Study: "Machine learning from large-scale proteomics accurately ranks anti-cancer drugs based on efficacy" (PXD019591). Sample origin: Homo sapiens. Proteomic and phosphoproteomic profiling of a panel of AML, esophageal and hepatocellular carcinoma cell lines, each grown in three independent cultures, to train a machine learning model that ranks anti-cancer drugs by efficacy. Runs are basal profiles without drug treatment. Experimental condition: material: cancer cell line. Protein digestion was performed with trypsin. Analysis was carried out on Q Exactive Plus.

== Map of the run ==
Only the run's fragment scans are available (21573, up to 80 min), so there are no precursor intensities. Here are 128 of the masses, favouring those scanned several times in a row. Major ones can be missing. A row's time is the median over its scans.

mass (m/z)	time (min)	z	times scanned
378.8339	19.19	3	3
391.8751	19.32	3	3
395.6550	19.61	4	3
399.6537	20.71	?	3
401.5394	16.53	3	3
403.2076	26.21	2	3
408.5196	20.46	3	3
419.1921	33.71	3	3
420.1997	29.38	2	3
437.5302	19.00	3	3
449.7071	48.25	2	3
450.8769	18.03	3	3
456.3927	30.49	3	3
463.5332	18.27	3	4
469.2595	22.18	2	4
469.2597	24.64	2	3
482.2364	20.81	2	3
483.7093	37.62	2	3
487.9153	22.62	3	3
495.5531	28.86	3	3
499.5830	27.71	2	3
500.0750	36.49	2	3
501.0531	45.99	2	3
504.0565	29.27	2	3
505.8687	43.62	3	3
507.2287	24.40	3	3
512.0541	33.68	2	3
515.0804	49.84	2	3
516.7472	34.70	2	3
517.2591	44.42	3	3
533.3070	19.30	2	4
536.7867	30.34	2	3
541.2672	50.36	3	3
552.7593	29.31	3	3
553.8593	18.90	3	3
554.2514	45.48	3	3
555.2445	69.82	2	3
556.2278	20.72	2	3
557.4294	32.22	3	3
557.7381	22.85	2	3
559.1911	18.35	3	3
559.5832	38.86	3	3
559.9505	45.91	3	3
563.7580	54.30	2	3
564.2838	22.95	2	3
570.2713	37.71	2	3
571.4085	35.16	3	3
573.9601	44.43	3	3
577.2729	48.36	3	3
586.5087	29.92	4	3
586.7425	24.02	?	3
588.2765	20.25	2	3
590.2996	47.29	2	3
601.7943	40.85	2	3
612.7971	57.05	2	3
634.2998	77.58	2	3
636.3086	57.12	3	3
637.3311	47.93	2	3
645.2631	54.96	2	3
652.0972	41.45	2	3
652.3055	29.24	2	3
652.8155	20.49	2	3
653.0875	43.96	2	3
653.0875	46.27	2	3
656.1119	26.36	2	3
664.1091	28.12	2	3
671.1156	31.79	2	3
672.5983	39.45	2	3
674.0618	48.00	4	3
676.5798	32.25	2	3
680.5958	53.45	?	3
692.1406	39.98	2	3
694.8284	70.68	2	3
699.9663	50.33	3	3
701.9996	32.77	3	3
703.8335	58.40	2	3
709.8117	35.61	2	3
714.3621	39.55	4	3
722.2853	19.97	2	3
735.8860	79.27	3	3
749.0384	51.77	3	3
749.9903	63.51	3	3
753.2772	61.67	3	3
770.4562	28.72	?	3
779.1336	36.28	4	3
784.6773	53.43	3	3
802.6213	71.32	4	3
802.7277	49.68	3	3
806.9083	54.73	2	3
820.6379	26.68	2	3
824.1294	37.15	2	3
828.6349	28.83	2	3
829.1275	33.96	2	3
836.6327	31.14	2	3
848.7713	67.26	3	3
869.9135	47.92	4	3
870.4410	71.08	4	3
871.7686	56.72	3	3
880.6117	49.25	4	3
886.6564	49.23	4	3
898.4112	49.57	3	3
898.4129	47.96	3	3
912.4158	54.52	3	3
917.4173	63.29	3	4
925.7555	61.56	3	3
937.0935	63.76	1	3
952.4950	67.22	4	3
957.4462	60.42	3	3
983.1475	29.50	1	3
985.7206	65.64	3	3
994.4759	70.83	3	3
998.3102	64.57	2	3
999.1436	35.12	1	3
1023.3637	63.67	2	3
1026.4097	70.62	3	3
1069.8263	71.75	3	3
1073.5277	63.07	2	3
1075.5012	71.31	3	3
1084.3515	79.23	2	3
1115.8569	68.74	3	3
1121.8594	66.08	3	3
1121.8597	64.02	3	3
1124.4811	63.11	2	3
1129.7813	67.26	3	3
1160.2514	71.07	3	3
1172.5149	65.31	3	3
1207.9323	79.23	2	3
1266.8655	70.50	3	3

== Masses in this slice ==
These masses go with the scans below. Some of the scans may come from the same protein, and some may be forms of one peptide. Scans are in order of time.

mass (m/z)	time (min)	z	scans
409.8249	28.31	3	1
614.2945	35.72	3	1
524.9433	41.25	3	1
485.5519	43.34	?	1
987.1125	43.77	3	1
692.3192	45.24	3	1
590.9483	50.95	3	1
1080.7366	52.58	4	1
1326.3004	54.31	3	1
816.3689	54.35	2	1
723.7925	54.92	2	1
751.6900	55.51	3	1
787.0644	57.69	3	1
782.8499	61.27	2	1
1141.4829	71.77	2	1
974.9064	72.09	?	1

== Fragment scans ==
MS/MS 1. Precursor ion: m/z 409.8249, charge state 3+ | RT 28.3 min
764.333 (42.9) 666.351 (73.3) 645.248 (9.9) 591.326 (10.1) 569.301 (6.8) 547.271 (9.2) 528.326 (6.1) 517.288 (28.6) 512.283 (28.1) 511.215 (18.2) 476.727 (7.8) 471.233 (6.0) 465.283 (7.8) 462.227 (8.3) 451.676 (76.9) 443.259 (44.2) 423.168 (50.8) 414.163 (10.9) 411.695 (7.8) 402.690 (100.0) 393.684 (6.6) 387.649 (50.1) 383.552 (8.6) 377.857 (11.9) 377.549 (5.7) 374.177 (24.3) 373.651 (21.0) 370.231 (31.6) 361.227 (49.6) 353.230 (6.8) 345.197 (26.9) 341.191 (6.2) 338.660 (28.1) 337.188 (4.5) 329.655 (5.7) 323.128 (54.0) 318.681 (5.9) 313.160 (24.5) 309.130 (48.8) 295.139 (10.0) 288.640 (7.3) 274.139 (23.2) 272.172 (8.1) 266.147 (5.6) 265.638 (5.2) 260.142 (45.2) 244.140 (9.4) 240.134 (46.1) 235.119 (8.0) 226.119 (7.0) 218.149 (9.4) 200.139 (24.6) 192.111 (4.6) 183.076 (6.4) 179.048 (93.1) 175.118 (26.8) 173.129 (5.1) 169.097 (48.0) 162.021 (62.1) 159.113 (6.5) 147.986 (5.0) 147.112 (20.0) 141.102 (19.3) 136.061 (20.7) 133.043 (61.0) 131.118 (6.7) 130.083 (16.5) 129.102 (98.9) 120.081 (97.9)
Peak annotations:
immonium F: 120.081
immonium C(cam): 133.043
y1: 179.048
b2: 244.140
b5-H3PO4^2: 274.139
b3-H3PO4: 313.160
b5^2: 323.128
b6-H3PO4^2: 338.660
b7-H3PO4^2: 374.177
b6^2: 387.649
b8-H3PO4^2: 402.690
b7-H2O^2: 414.163
b7^2: 423.168
b8^2: 451.676
b5-H3PO4: 547.271
b5: 645.248
Rank 1: SRS[Phospho]PHEAGFC[Carbamidomethyl] (0.90) / S[Phospho]RSPHEAGFC[Carbamidomethyl] (0.05)
The fragments leave the site open.
Source protein: RNA-binding protein 12 (RBM12, Q9NTZ6)

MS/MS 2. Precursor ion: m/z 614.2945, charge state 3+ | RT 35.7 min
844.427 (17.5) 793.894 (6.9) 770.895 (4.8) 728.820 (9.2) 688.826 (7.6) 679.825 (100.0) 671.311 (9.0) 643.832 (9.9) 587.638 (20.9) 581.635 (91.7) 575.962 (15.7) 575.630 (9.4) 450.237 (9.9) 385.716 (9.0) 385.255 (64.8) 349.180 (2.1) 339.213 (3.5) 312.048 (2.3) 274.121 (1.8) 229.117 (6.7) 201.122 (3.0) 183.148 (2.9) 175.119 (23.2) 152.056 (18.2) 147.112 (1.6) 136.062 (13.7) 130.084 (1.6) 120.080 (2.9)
Peak annotations:
y1: 175.119
b3-H3PO4: 339.213
y3: 385.255
y6^2: 385.716
y7^2: 450.237
parent-H3PO4^3: 581.635
b11-H3PO4^2: 679.825
b11^2: 728.820
y13-H3PO4^2: 793.894
b7-H3PO4: 844.427
Rank 1: RIS[Phospho]YVQDENRDPIR (0.99)
Source protein: Inner centromere protein (INCENP, Q9NQS7)

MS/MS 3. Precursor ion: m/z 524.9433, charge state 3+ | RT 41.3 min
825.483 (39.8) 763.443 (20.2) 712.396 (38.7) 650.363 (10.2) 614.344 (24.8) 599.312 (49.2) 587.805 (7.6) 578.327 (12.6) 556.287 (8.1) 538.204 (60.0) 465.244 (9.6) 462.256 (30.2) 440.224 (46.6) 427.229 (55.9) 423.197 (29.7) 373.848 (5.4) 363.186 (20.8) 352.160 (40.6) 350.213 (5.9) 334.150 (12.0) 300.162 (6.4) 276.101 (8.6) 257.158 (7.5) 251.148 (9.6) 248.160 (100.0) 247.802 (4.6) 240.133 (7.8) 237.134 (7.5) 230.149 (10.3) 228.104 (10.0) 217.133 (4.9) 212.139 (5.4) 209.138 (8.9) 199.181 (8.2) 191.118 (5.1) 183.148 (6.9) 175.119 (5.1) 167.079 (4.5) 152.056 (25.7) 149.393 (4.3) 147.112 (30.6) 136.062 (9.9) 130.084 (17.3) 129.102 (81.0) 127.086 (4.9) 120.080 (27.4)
Peak annotations:
b2-H2O^2: 120.080
y1-H2O: 129.102
y1: 147.112
int(HV-CO): 209.138
y2-H2O: 230.149
int(HV): 237.134
b2-NH3: 240.133
y2: 248.160
int(IH): 251.148
b2: 257.158
y5^2: 300.162
int(HVD): 352.160
y3: 363.186
b4-H3PO4: 440.224
y4: 462.256
int(IHVD): 465.244
b4: 538.204
b9^2: 556.287
y5: 599.312
b11-H3PO4^2: 614.344
b6-H3PO4: 650.363
y6: 712.396
b7-H3PO4: 763.443
y7: 825.483
Rank 1: KQS[Phospho]NPLLIHVDTK (0.99)
Source protein: Prolyl endopeptidase (PREP, P48147)

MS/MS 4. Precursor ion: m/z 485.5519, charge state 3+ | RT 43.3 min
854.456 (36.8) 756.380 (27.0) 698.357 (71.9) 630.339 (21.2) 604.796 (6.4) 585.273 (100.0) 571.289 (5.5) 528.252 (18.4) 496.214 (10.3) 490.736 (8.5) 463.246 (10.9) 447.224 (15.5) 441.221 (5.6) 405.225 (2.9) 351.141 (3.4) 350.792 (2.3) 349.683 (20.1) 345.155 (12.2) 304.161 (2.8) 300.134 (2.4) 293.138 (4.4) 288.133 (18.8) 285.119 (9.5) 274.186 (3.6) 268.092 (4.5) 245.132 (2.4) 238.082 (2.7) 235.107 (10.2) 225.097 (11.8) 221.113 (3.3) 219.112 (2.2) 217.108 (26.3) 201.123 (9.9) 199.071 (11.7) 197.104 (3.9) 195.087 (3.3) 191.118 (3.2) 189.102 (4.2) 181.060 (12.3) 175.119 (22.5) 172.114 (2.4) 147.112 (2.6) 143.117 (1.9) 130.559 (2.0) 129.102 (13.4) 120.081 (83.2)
Peak annotations:
immonium F: 120.081
y1: 175.119
int(FA-CO): 191.118
int(SH-CO): 197.104
b2-NH3: 199.071
int(FA): 219.112
y3^2: 221.113
int(SH): 225.097
b3-H3PO4: 285.119
y5^2: 293.138
y2: 304.161
y6^2: 349.683
y3: 441.221
y9^2: 463.246
y4: 528.252
y11-H3PO4^2: 571.289
y5: 585.273
y6: 698.357
Rank 1: SQS[Phospho]FAGVLGSHER (0.99)
Source protein: Rho family-interacting cell polarization regulator 1 (RIPOR1, Q6ZS17)

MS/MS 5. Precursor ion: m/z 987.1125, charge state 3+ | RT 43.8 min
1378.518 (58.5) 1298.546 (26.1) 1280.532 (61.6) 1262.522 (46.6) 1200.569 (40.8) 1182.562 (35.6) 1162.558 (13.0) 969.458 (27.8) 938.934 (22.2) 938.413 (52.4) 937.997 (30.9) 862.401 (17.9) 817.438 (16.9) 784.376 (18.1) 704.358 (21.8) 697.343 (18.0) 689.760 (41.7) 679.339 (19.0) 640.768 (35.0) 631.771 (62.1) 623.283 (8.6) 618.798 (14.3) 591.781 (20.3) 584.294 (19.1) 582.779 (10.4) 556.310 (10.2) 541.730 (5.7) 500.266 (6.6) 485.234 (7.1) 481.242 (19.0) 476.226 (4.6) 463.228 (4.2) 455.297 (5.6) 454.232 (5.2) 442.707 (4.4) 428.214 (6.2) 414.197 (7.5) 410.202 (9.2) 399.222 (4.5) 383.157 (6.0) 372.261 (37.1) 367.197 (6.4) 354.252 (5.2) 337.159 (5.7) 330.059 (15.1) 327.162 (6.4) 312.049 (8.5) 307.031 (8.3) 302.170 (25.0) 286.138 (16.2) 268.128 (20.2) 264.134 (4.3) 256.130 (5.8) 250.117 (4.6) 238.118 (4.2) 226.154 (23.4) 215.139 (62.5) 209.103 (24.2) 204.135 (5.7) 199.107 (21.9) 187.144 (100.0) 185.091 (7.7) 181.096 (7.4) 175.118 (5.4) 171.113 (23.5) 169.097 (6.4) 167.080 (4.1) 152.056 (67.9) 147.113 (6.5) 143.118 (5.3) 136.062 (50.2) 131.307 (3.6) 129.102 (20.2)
Peak annotations:
y1-H2O: 129.102
y1: 147.113
a2: 187.144
b2: 215.139
int(PAS-H2O): 238.118
int(PAS): 256.130
int(SPT-H2O): 268.128
int(SPT): 286.138
b3: 302.170
y3-H2O: 354.252
int(PTPA): 367.197
y3: 372.261
b4: 399.222
int(PTSQ): 414.197
int(PASAT): 428.214
int(PTPAS): 454.232
y4-H3PO4: 455.297
b5: 500.266
y5-NH3: 623.283
y11-H3PO4^2: 640.768
y11^2: 689.760
y11-H3PO4: 1280.532
y11: 1378.518
Rank 1: TLSPTPASATAPTSQGIPTS[Phospho]DEEST[Phospho]PKK (0.45) / TLSPTPASATAPTSQGIPTSDEES[Phospho]T[Phospho]PKK (0.25) / TLSPTPASATAPTSQGIPT[Phospho]SDEEST[Phospho]PKK (0.10) / TLSPTPASATAPTSQGIPTS[Phospho]DEES[Phospho]TPKK (0.05)
The fragments leave the site open.
Source protein: Inner centromere protein (INCENP, Q9NQS7)

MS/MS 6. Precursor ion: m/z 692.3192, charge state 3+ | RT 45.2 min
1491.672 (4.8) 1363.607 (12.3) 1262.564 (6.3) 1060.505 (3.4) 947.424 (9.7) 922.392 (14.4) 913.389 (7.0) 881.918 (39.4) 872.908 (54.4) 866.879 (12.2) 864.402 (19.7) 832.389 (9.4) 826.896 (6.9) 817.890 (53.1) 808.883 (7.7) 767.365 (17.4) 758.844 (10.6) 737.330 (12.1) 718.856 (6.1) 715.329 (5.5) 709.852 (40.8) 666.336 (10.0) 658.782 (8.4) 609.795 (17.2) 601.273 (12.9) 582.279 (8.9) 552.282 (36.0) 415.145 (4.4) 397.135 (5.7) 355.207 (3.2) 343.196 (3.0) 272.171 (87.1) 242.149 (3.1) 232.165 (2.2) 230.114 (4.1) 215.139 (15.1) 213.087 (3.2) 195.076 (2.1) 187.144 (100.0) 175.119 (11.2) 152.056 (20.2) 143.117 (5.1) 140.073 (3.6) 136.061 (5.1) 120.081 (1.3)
Peak annotations:
immonium F: 120.081
y1: 175.119
a2: 187.144
b2: 215.139
int(QT): 230.114
int(LQ): 242.149
y2: 272.171
b3: 343.196
y3-H3PO4: 355.207
y9-H3PO4^2: 552.282
y9^2: 601.273
y10-H3PO4^2: 609.795
y10^2: 658.782
y11-H3PO4^2: 666.336
y12-H3PO4^2: 709.852
y11^2: 715.329
y12^2: 758.844
y13-H3PO4^2: 767.365
y14-H3PO4^2: 817.890
y14^2: 866.879
y15-H3PO4^2: 881.918
y15-NH3^2: 922.392
Rank 1: TLQTDSIDSFETQRT[Phospho]PR (0.85) / TLQTDSIDS[Phospho]FETQRTPR (0.10)
The fragments leave the site open.
Source protein: Retinoblastoma-associated protein (RB1, P06400)

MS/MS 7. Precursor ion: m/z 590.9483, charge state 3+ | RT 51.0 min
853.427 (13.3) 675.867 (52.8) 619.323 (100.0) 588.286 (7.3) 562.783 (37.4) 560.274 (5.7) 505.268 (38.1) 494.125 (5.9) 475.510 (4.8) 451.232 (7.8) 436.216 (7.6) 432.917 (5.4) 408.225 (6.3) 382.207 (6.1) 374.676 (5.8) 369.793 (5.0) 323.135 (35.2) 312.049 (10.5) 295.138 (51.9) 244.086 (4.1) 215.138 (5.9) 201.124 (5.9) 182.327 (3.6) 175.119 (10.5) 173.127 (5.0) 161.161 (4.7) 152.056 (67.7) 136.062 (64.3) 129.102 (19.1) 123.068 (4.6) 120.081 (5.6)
Peak annotations:
immonium F: 120.081
y1: 175.119
b4-H3PO4: 323.135
b5-H3PO4: 436.216
y3: 451.232
y8^2: 505.268
y9^2: 562.783
y4: 588.286
y10^2: 619.323
y11^2: 675.867
y7: 853.427
Rank 1: [Gln->pyro-Glu]-QAS[Phospho]ALIDRPAPHFER (0.99)
Source protein: Protein 4.1 (EPB41, P11171)

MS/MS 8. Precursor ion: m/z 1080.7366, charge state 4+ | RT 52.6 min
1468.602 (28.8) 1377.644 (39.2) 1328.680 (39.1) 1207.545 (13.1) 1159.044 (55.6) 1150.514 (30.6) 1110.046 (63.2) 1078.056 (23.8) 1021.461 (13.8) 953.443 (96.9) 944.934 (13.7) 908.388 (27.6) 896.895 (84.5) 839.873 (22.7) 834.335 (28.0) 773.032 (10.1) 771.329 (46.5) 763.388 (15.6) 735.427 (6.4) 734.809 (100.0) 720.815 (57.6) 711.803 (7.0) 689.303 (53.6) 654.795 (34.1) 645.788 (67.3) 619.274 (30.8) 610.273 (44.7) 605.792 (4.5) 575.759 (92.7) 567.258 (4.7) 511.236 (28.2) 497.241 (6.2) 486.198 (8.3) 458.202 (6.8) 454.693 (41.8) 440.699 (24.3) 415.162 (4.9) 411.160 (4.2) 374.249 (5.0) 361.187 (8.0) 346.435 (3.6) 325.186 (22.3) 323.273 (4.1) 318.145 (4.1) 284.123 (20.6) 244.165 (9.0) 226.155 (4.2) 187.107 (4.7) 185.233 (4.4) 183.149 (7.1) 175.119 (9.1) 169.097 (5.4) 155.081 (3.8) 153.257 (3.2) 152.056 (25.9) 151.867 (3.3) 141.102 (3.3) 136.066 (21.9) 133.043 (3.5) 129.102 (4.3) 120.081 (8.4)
Peak annotations:
y1-H2O: 129.102
immonium C(cam): 133.043
int(GP): 155.081
y2-H2O: 226.155
y2: 244.165
int(EGP): 284.123
int(PLN): 325.186
y3: 411.160
b8^2: 454.693
b4: 458.202
b9^2: 511.236
y4: 567.258
b10^2: 575.759
b11-H2O^2: 610.273
b11^2: 619.274
b12-H2O^2: 645.788
b12^2: 654.795
b13^2: 734.809
y6: 763.388
b7: 771.329
b15^2: 839.873
b16^2: 896.895
b8: 908.388
b17-NH3^2: 944.934
b17^2: 953.443
b9: 1021.461
b10: 1150.514
y20-H3PO4^2: 1159.044
b13: 1468.602
Rank 1: DREGPTDHLESAC[Carbamidomethyl]PLNLPLQNNHT[Phospho]AADM[Oxidation]YLSPVRS[Phospho]PK (0.80) / DREGPTDHLESAC[Carbamidomethyl]PLNLPLQNNHTAADM[Oxidation]YLS[Phospho]PVRS[Phospho]PK (0.05)
The fragments leave the site open.
Source protein: Retinoblastoma-associated protein (RB1, P06400)

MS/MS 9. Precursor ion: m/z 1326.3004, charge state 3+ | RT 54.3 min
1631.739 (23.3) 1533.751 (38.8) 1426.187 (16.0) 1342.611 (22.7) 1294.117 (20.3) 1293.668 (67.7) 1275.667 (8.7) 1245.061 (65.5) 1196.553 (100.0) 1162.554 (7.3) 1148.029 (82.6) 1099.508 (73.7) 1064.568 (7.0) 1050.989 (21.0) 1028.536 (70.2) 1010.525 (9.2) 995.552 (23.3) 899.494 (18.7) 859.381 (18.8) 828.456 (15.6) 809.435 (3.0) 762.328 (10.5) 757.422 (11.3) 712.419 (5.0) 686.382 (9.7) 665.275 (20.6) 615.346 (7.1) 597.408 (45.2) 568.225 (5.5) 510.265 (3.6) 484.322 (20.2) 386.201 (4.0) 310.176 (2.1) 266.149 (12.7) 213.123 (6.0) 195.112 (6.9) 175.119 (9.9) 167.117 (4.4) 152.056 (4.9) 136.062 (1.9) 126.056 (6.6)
Peak annotations:
int(PP-CO): 167.117
y1: 175.119
int(PP): 195.112
b2-NH3: 213.123
int(PPA): 266.149
y4: 484.322
int(PPEED): 568.225
y5: 597.408
b7: 615.346
int(PPPEED): 665.275
b8: 686.382
b9: 757.422
b10: 828.456
b11: 899.494
y9: 995.552
b12-H2O: 1010.525
b12: 1028.536
y19-H3PO4^2: 1050.989
y10-H3PO4: 1064.568
y20-H3PO4^2: 1099.508
y10: 1162.554
b15-H2O: 1275.667
b15: 1293.668
y24^2: 1342.611
y27-H3PO4^2: 1426.187
y14-H3PO4: 1533.751
y14: 1631.739
Rank 1: KTAATAAAAAAEPPAPPPPPPPEEDPEQDS[Phospho]GPEDLPLVR (0.90)
Source protein: Retinoblastoma-associated protein (RB1, P06400)

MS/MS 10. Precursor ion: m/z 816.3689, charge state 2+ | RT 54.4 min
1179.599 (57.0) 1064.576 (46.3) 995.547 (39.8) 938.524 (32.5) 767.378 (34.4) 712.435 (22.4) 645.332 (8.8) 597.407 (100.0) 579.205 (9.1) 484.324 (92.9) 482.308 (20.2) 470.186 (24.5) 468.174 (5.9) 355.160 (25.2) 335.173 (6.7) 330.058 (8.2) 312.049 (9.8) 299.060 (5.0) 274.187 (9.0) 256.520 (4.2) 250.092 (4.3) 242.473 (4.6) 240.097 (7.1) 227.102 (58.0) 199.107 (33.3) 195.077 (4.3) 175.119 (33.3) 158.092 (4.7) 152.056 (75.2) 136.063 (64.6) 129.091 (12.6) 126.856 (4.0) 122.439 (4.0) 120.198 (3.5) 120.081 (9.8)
Against scan 9, the neutral mass is about 2345.16 Da lighter. Recurring here: scan 9's y1, y4, y5 and y9.
Peak annotations:
y1-NH3: 158.092
y1: 175.119
a2: 199.107
b2: 227.102
y2: 274.187
b3: 355.160
b4: 470.186
y4: 484.324
y5: 597.407
y6: 712.435
parent-H3PO4^2: 767.378
y8: 938.524
y9: 995.547
y10-H3PO4: 1064.576
y11-H3PO4: 1179.599
Rank 1: PEQDS[Phospho]GPEDLPLVR (0.99)
Source protein: Retinoblastoma-associated protein (RB1, P06400)

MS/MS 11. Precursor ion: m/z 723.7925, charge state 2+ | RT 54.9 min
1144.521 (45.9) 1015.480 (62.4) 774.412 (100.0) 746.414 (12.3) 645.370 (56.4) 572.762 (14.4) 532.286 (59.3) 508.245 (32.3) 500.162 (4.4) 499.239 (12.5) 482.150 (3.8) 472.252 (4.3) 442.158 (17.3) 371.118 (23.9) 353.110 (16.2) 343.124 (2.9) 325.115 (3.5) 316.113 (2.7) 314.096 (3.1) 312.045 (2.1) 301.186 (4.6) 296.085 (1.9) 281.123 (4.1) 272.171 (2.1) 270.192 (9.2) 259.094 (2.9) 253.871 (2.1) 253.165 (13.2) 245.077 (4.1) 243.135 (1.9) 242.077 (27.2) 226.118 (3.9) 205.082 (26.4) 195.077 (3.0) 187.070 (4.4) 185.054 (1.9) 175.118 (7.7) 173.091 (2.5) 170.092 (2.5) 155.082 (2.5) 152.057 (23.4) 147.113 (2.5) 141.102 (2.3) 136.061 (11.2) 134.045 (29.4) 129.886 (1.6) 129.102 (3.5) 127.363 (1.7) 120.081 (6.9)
Peak annotations:
immonium F: 120.081
y1: 134.045
y2-H2O: 187.070
y2: 205.082
int(IE): 243.135
int(DE): 245.077
b2-NH3: 253.165
b2: 270.192
y3-H2O: 316.113
b9-H3PO4^2: 508.245
b4: 532.286
b10-H3PO4^2: 572.762
b5: 645.370
a6: 746.414
b6: 774.412
b9-H3PO4: 1015.480
b10-H3PO4: 1144.521
Rank 1: LRFDIEGS[Phospho]DEAD (0.99)
Source protein: Retinoblastoma-associated protein (RB1, P06400)

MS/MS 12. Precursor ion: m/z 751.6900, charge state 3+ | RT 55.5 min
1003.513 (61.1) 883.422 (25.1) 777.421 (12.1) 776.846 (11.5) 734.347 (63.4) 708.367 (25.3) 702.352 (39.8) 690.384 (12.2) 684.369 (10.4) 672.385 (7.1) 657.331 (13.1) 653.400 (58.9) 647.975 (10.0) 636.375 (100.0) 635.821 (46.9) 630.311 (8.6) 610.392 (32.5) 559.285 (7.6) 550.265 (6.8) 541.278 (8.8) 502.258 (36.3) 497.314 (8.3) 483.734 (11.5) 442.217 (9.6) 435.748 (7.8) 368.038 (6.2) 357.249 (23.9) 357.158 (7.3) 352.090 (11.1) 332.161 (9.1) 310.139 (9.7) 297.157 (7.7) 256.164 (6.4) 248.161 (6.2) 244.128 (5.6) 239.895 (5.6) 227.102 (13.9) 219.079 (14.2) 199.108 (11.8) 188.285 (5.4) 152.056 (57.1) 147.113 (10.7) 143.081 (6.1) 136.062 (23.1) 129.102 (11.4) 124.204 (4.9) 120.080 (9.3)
Peak annotations:
y1-H2O: 129.102
b2: 143.081
y1: 147.113
b3: 244.128
y2: 248.161
int(ALA): 256.164
int(PSS[Phospho]): 352.090
b4-H2O: 357.158
y9^2: 502.258
b6-H2O: 541.278
b6: 559.285
y12-H3PO4^2: 635.821
y6-H2O: 672.385
y6: 690.384
y14^2: 776.846
y7: 777.421
y9: 1003.513
Rank 1: AATMALAAPSS[Phospho]PTPESPTMLTK (0.75) / AATMALAAPSSPT[Phospho]PESPTMLTK (0.10) / AATMALAAPS[Phospho]SPTPESPTMLTK (0.05)
The fragments leave the site open.
Source protein: Inner centromere protein (INCENP, Q9NQS7)

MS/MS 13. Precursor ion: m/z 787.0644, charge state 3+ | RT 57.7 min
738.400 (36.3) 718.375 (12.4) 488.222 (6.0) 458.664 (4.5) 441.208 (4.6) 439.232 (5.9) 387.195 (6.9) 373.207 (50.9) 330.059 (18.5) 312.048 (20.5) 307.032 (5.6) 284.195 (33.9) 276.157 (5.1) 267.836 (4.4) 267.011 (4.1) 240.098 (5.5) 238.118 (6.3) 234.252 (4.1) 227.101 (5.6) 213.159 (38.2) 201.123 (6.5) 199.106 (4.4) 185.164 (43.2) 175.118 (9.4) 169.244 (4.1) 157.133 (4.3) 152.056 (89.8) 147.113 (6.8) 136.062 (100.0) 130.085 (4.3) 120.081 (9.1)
Peak annotations:
y1-NH3: 130.085
y1: 147.113
a2: 185.164
b2: 213.159
y2: 276.157
b3: 284.195
y3: 373.207
y7^2: 441.208
Rank 1: VIALETSTQVALDHLES[Phospho]VPEK (0.75) / VIALETS[Phospho]TQVALDHLESVPEK (0.05)
The fragments leave the site open.
Source protein: Centrosomal protein of 128 kDa (CEP128, Q6ZU80), if the peptide is right

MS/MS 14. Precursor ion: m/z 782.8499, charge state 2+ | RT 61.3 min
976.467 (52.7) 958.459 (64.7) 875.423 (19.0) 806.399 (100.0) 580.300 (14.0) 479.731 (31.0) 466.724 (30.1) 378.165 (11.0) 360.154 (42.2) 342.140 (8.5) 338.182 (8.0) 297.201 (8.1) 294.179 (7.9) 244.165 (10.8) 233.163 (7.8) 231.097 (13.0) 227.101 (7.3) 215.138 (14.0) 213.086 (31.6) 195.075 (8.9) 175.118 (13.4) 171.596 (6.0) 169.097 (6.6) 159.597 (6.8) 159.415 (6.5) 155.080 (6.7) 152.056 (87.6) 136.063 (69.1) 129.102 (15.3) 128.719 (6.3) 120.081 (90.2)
Peak annotations:
immonium F: 120.081
y1: 175.118
b2-H2O: 213.086
int(LT): 215.138
int(PE): 227.101
b2: 231.097
y2: 338.182
b3-H2O: 360.154
b3: 378.165
y4: 580.300
y6: 806.399
y7-H3PO4: 875.423
y8-H3PO4: 976.467
Rank 1: ETFLTS[Phospho]PEELYR (0.98)
Source protein: Activator of 90 kDa heat shock protein ATPase homolog 1 (AHSA1, O95433)

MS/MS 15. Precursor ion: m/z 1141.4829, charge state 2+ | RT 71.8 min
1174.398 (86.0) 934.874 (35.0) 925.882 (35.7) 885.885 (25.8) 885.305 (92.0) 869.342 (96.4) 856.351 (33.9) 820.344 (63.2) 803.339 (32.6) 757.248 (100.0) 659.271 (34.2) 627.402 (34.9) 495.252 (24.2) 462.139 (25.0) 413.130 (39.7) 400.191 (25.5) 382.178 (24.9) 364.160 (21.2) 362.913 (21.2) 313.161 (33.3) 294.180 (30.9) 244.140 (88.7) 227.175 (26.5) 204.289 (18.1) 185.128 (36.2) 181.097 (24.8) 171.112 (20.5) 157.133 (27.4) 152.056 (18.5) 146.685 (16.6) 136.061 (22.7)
Peak annotations:
y2-H2O: 185.128
int(LL): 227.175
b2: 244.140
b3-H3PO4: 313.161
b4-H3PO4: 400.191
y6: 627.402
b7-H3PO4: 659.271
b7: 757.248
b8: 885.305
b11: 1174.398
Rank 1: RSS[Phospho]SSGDQSSDSLNS[Phospho]PTLLAL (0.40) / RS[Phospho]SSSGDQSSDSLNS[Phospho]PTLLAL (0.25) / RSSS[Phospho]SGDQSSDSLNS[Phospho]PTLLAL (0.10)
The fragments leave the site open.
Source protein: Fos-related antigen 2 (FOSL2, P15408), if the peptide is right

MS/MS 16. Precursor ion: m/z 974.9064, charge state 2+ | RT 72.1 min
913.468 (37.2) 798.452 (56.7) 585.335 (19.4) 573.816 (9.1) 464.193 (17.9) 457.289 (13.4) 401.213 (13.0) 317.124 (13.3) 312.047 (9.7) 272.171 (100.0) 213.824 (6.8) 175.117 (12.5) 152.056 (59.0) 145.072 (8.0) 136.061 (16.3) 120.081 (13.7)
Peak annotations:
y1: 175.117
y2: 272.171
y3: 401.213
y5: 585.335
y8: 798.452
y9: 913.468
Rank 1: SLS[Phospho]C[Carbamidomethyl]LS[Phospho]DLDGGVALEPR (0.40) / S[Phospho]LSC[Carbamidomethyl]LS[Phospho]DLDGGVALEPR (0.35) / S[Phospho]LS[Phospho]C[Carbamidomethyl]LSDLDGGVALEPR (0.10)
The fragments leave the site open.
Source protein: Protein phosphatase 1 regulatory subunit 3D (PPP1R3D, O95685)

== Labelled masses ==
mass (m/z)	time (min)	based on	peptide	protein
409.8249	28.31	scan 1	SRS[Phospho]PHEAGFC[Carbamidomethyl] (site uncertain)	RBM12
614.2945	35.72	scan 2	RIS[Phospho]YVQDENRDPIR	INCENP
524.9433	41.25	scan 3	KQS[Phospho]NPLLIHVDTK	PREP
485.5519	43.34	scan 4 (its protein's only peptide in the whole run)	SQS[Phospho]FAGVLGSHER	RIPOR1 (rests on one peptide)
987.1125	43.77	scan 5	TLSPTPASATAPTSQGIPTS[Phospho]DEEST[Phospho]PKK (site uncertain)	INCENP
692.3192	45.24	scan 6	TLQTDSIDSFETQRT[Phospho]PR (site uncertain)	RB1
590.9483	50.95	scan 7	[Gln->pyro-Glu]-QAS[Phospho]ALIDRPAPHFER	EPB41
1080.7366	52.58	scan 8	DREGPTDHLESAC[Carbamidomethyl]PLNLPLQNNHT[Phospho]AADM[Oxidation]YLSPVRS[Phospho]PK (site uncertain)	RB1
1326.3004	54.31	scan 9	KTAATAAAAAAEPPAPPPPPPPEEDPEQDS[Phospho]GPEDLPLVR	RB1
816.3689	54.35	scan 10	PEQDS[Phospho]GPEDLPLVR	RB1
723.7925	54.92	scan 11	LRFDIEGS[Phospho]DEAD	RB1
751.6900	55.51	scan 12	AATMALAAPSS[Phospho]PTPESPTMLTK (site uncertain)	INCENP
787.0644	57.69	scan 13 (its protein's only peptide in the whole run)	VIALETSTQVALDHLES[Phospho]VPEK (uncertain)	CEP128, if the peptide is right (rests on one peptide)
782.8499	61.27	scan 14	ETFLTS[Phospho]PEELYR	AHSA1
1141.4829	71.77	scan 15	RSS[Phospho]SSGDQSSDSLNS[Phospho]PTLLAL (only a guess)	FOSL2, if the peptide is right
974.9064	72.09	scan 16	SLS[Phospho]C[Carbamidomethyl]LS[Phospho]DLDGGVALEPR (site uncertain)	PPP1R3D

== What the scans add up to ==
- Scans 2, 5 and 12: 3 peptides of Inner centromere protein (INCENP, Q9NQS7). These scans cover residues 70-83, 133-154 and 195-222 of its 918 residues.
- Scans 6, 8, 9, 10 and 11: 5 peptides of Retinoblastoma-associated protein (RB1, P06400). These scans cover residues 8-46, 342-358, 578-614 and 875-886 of its 928 residues.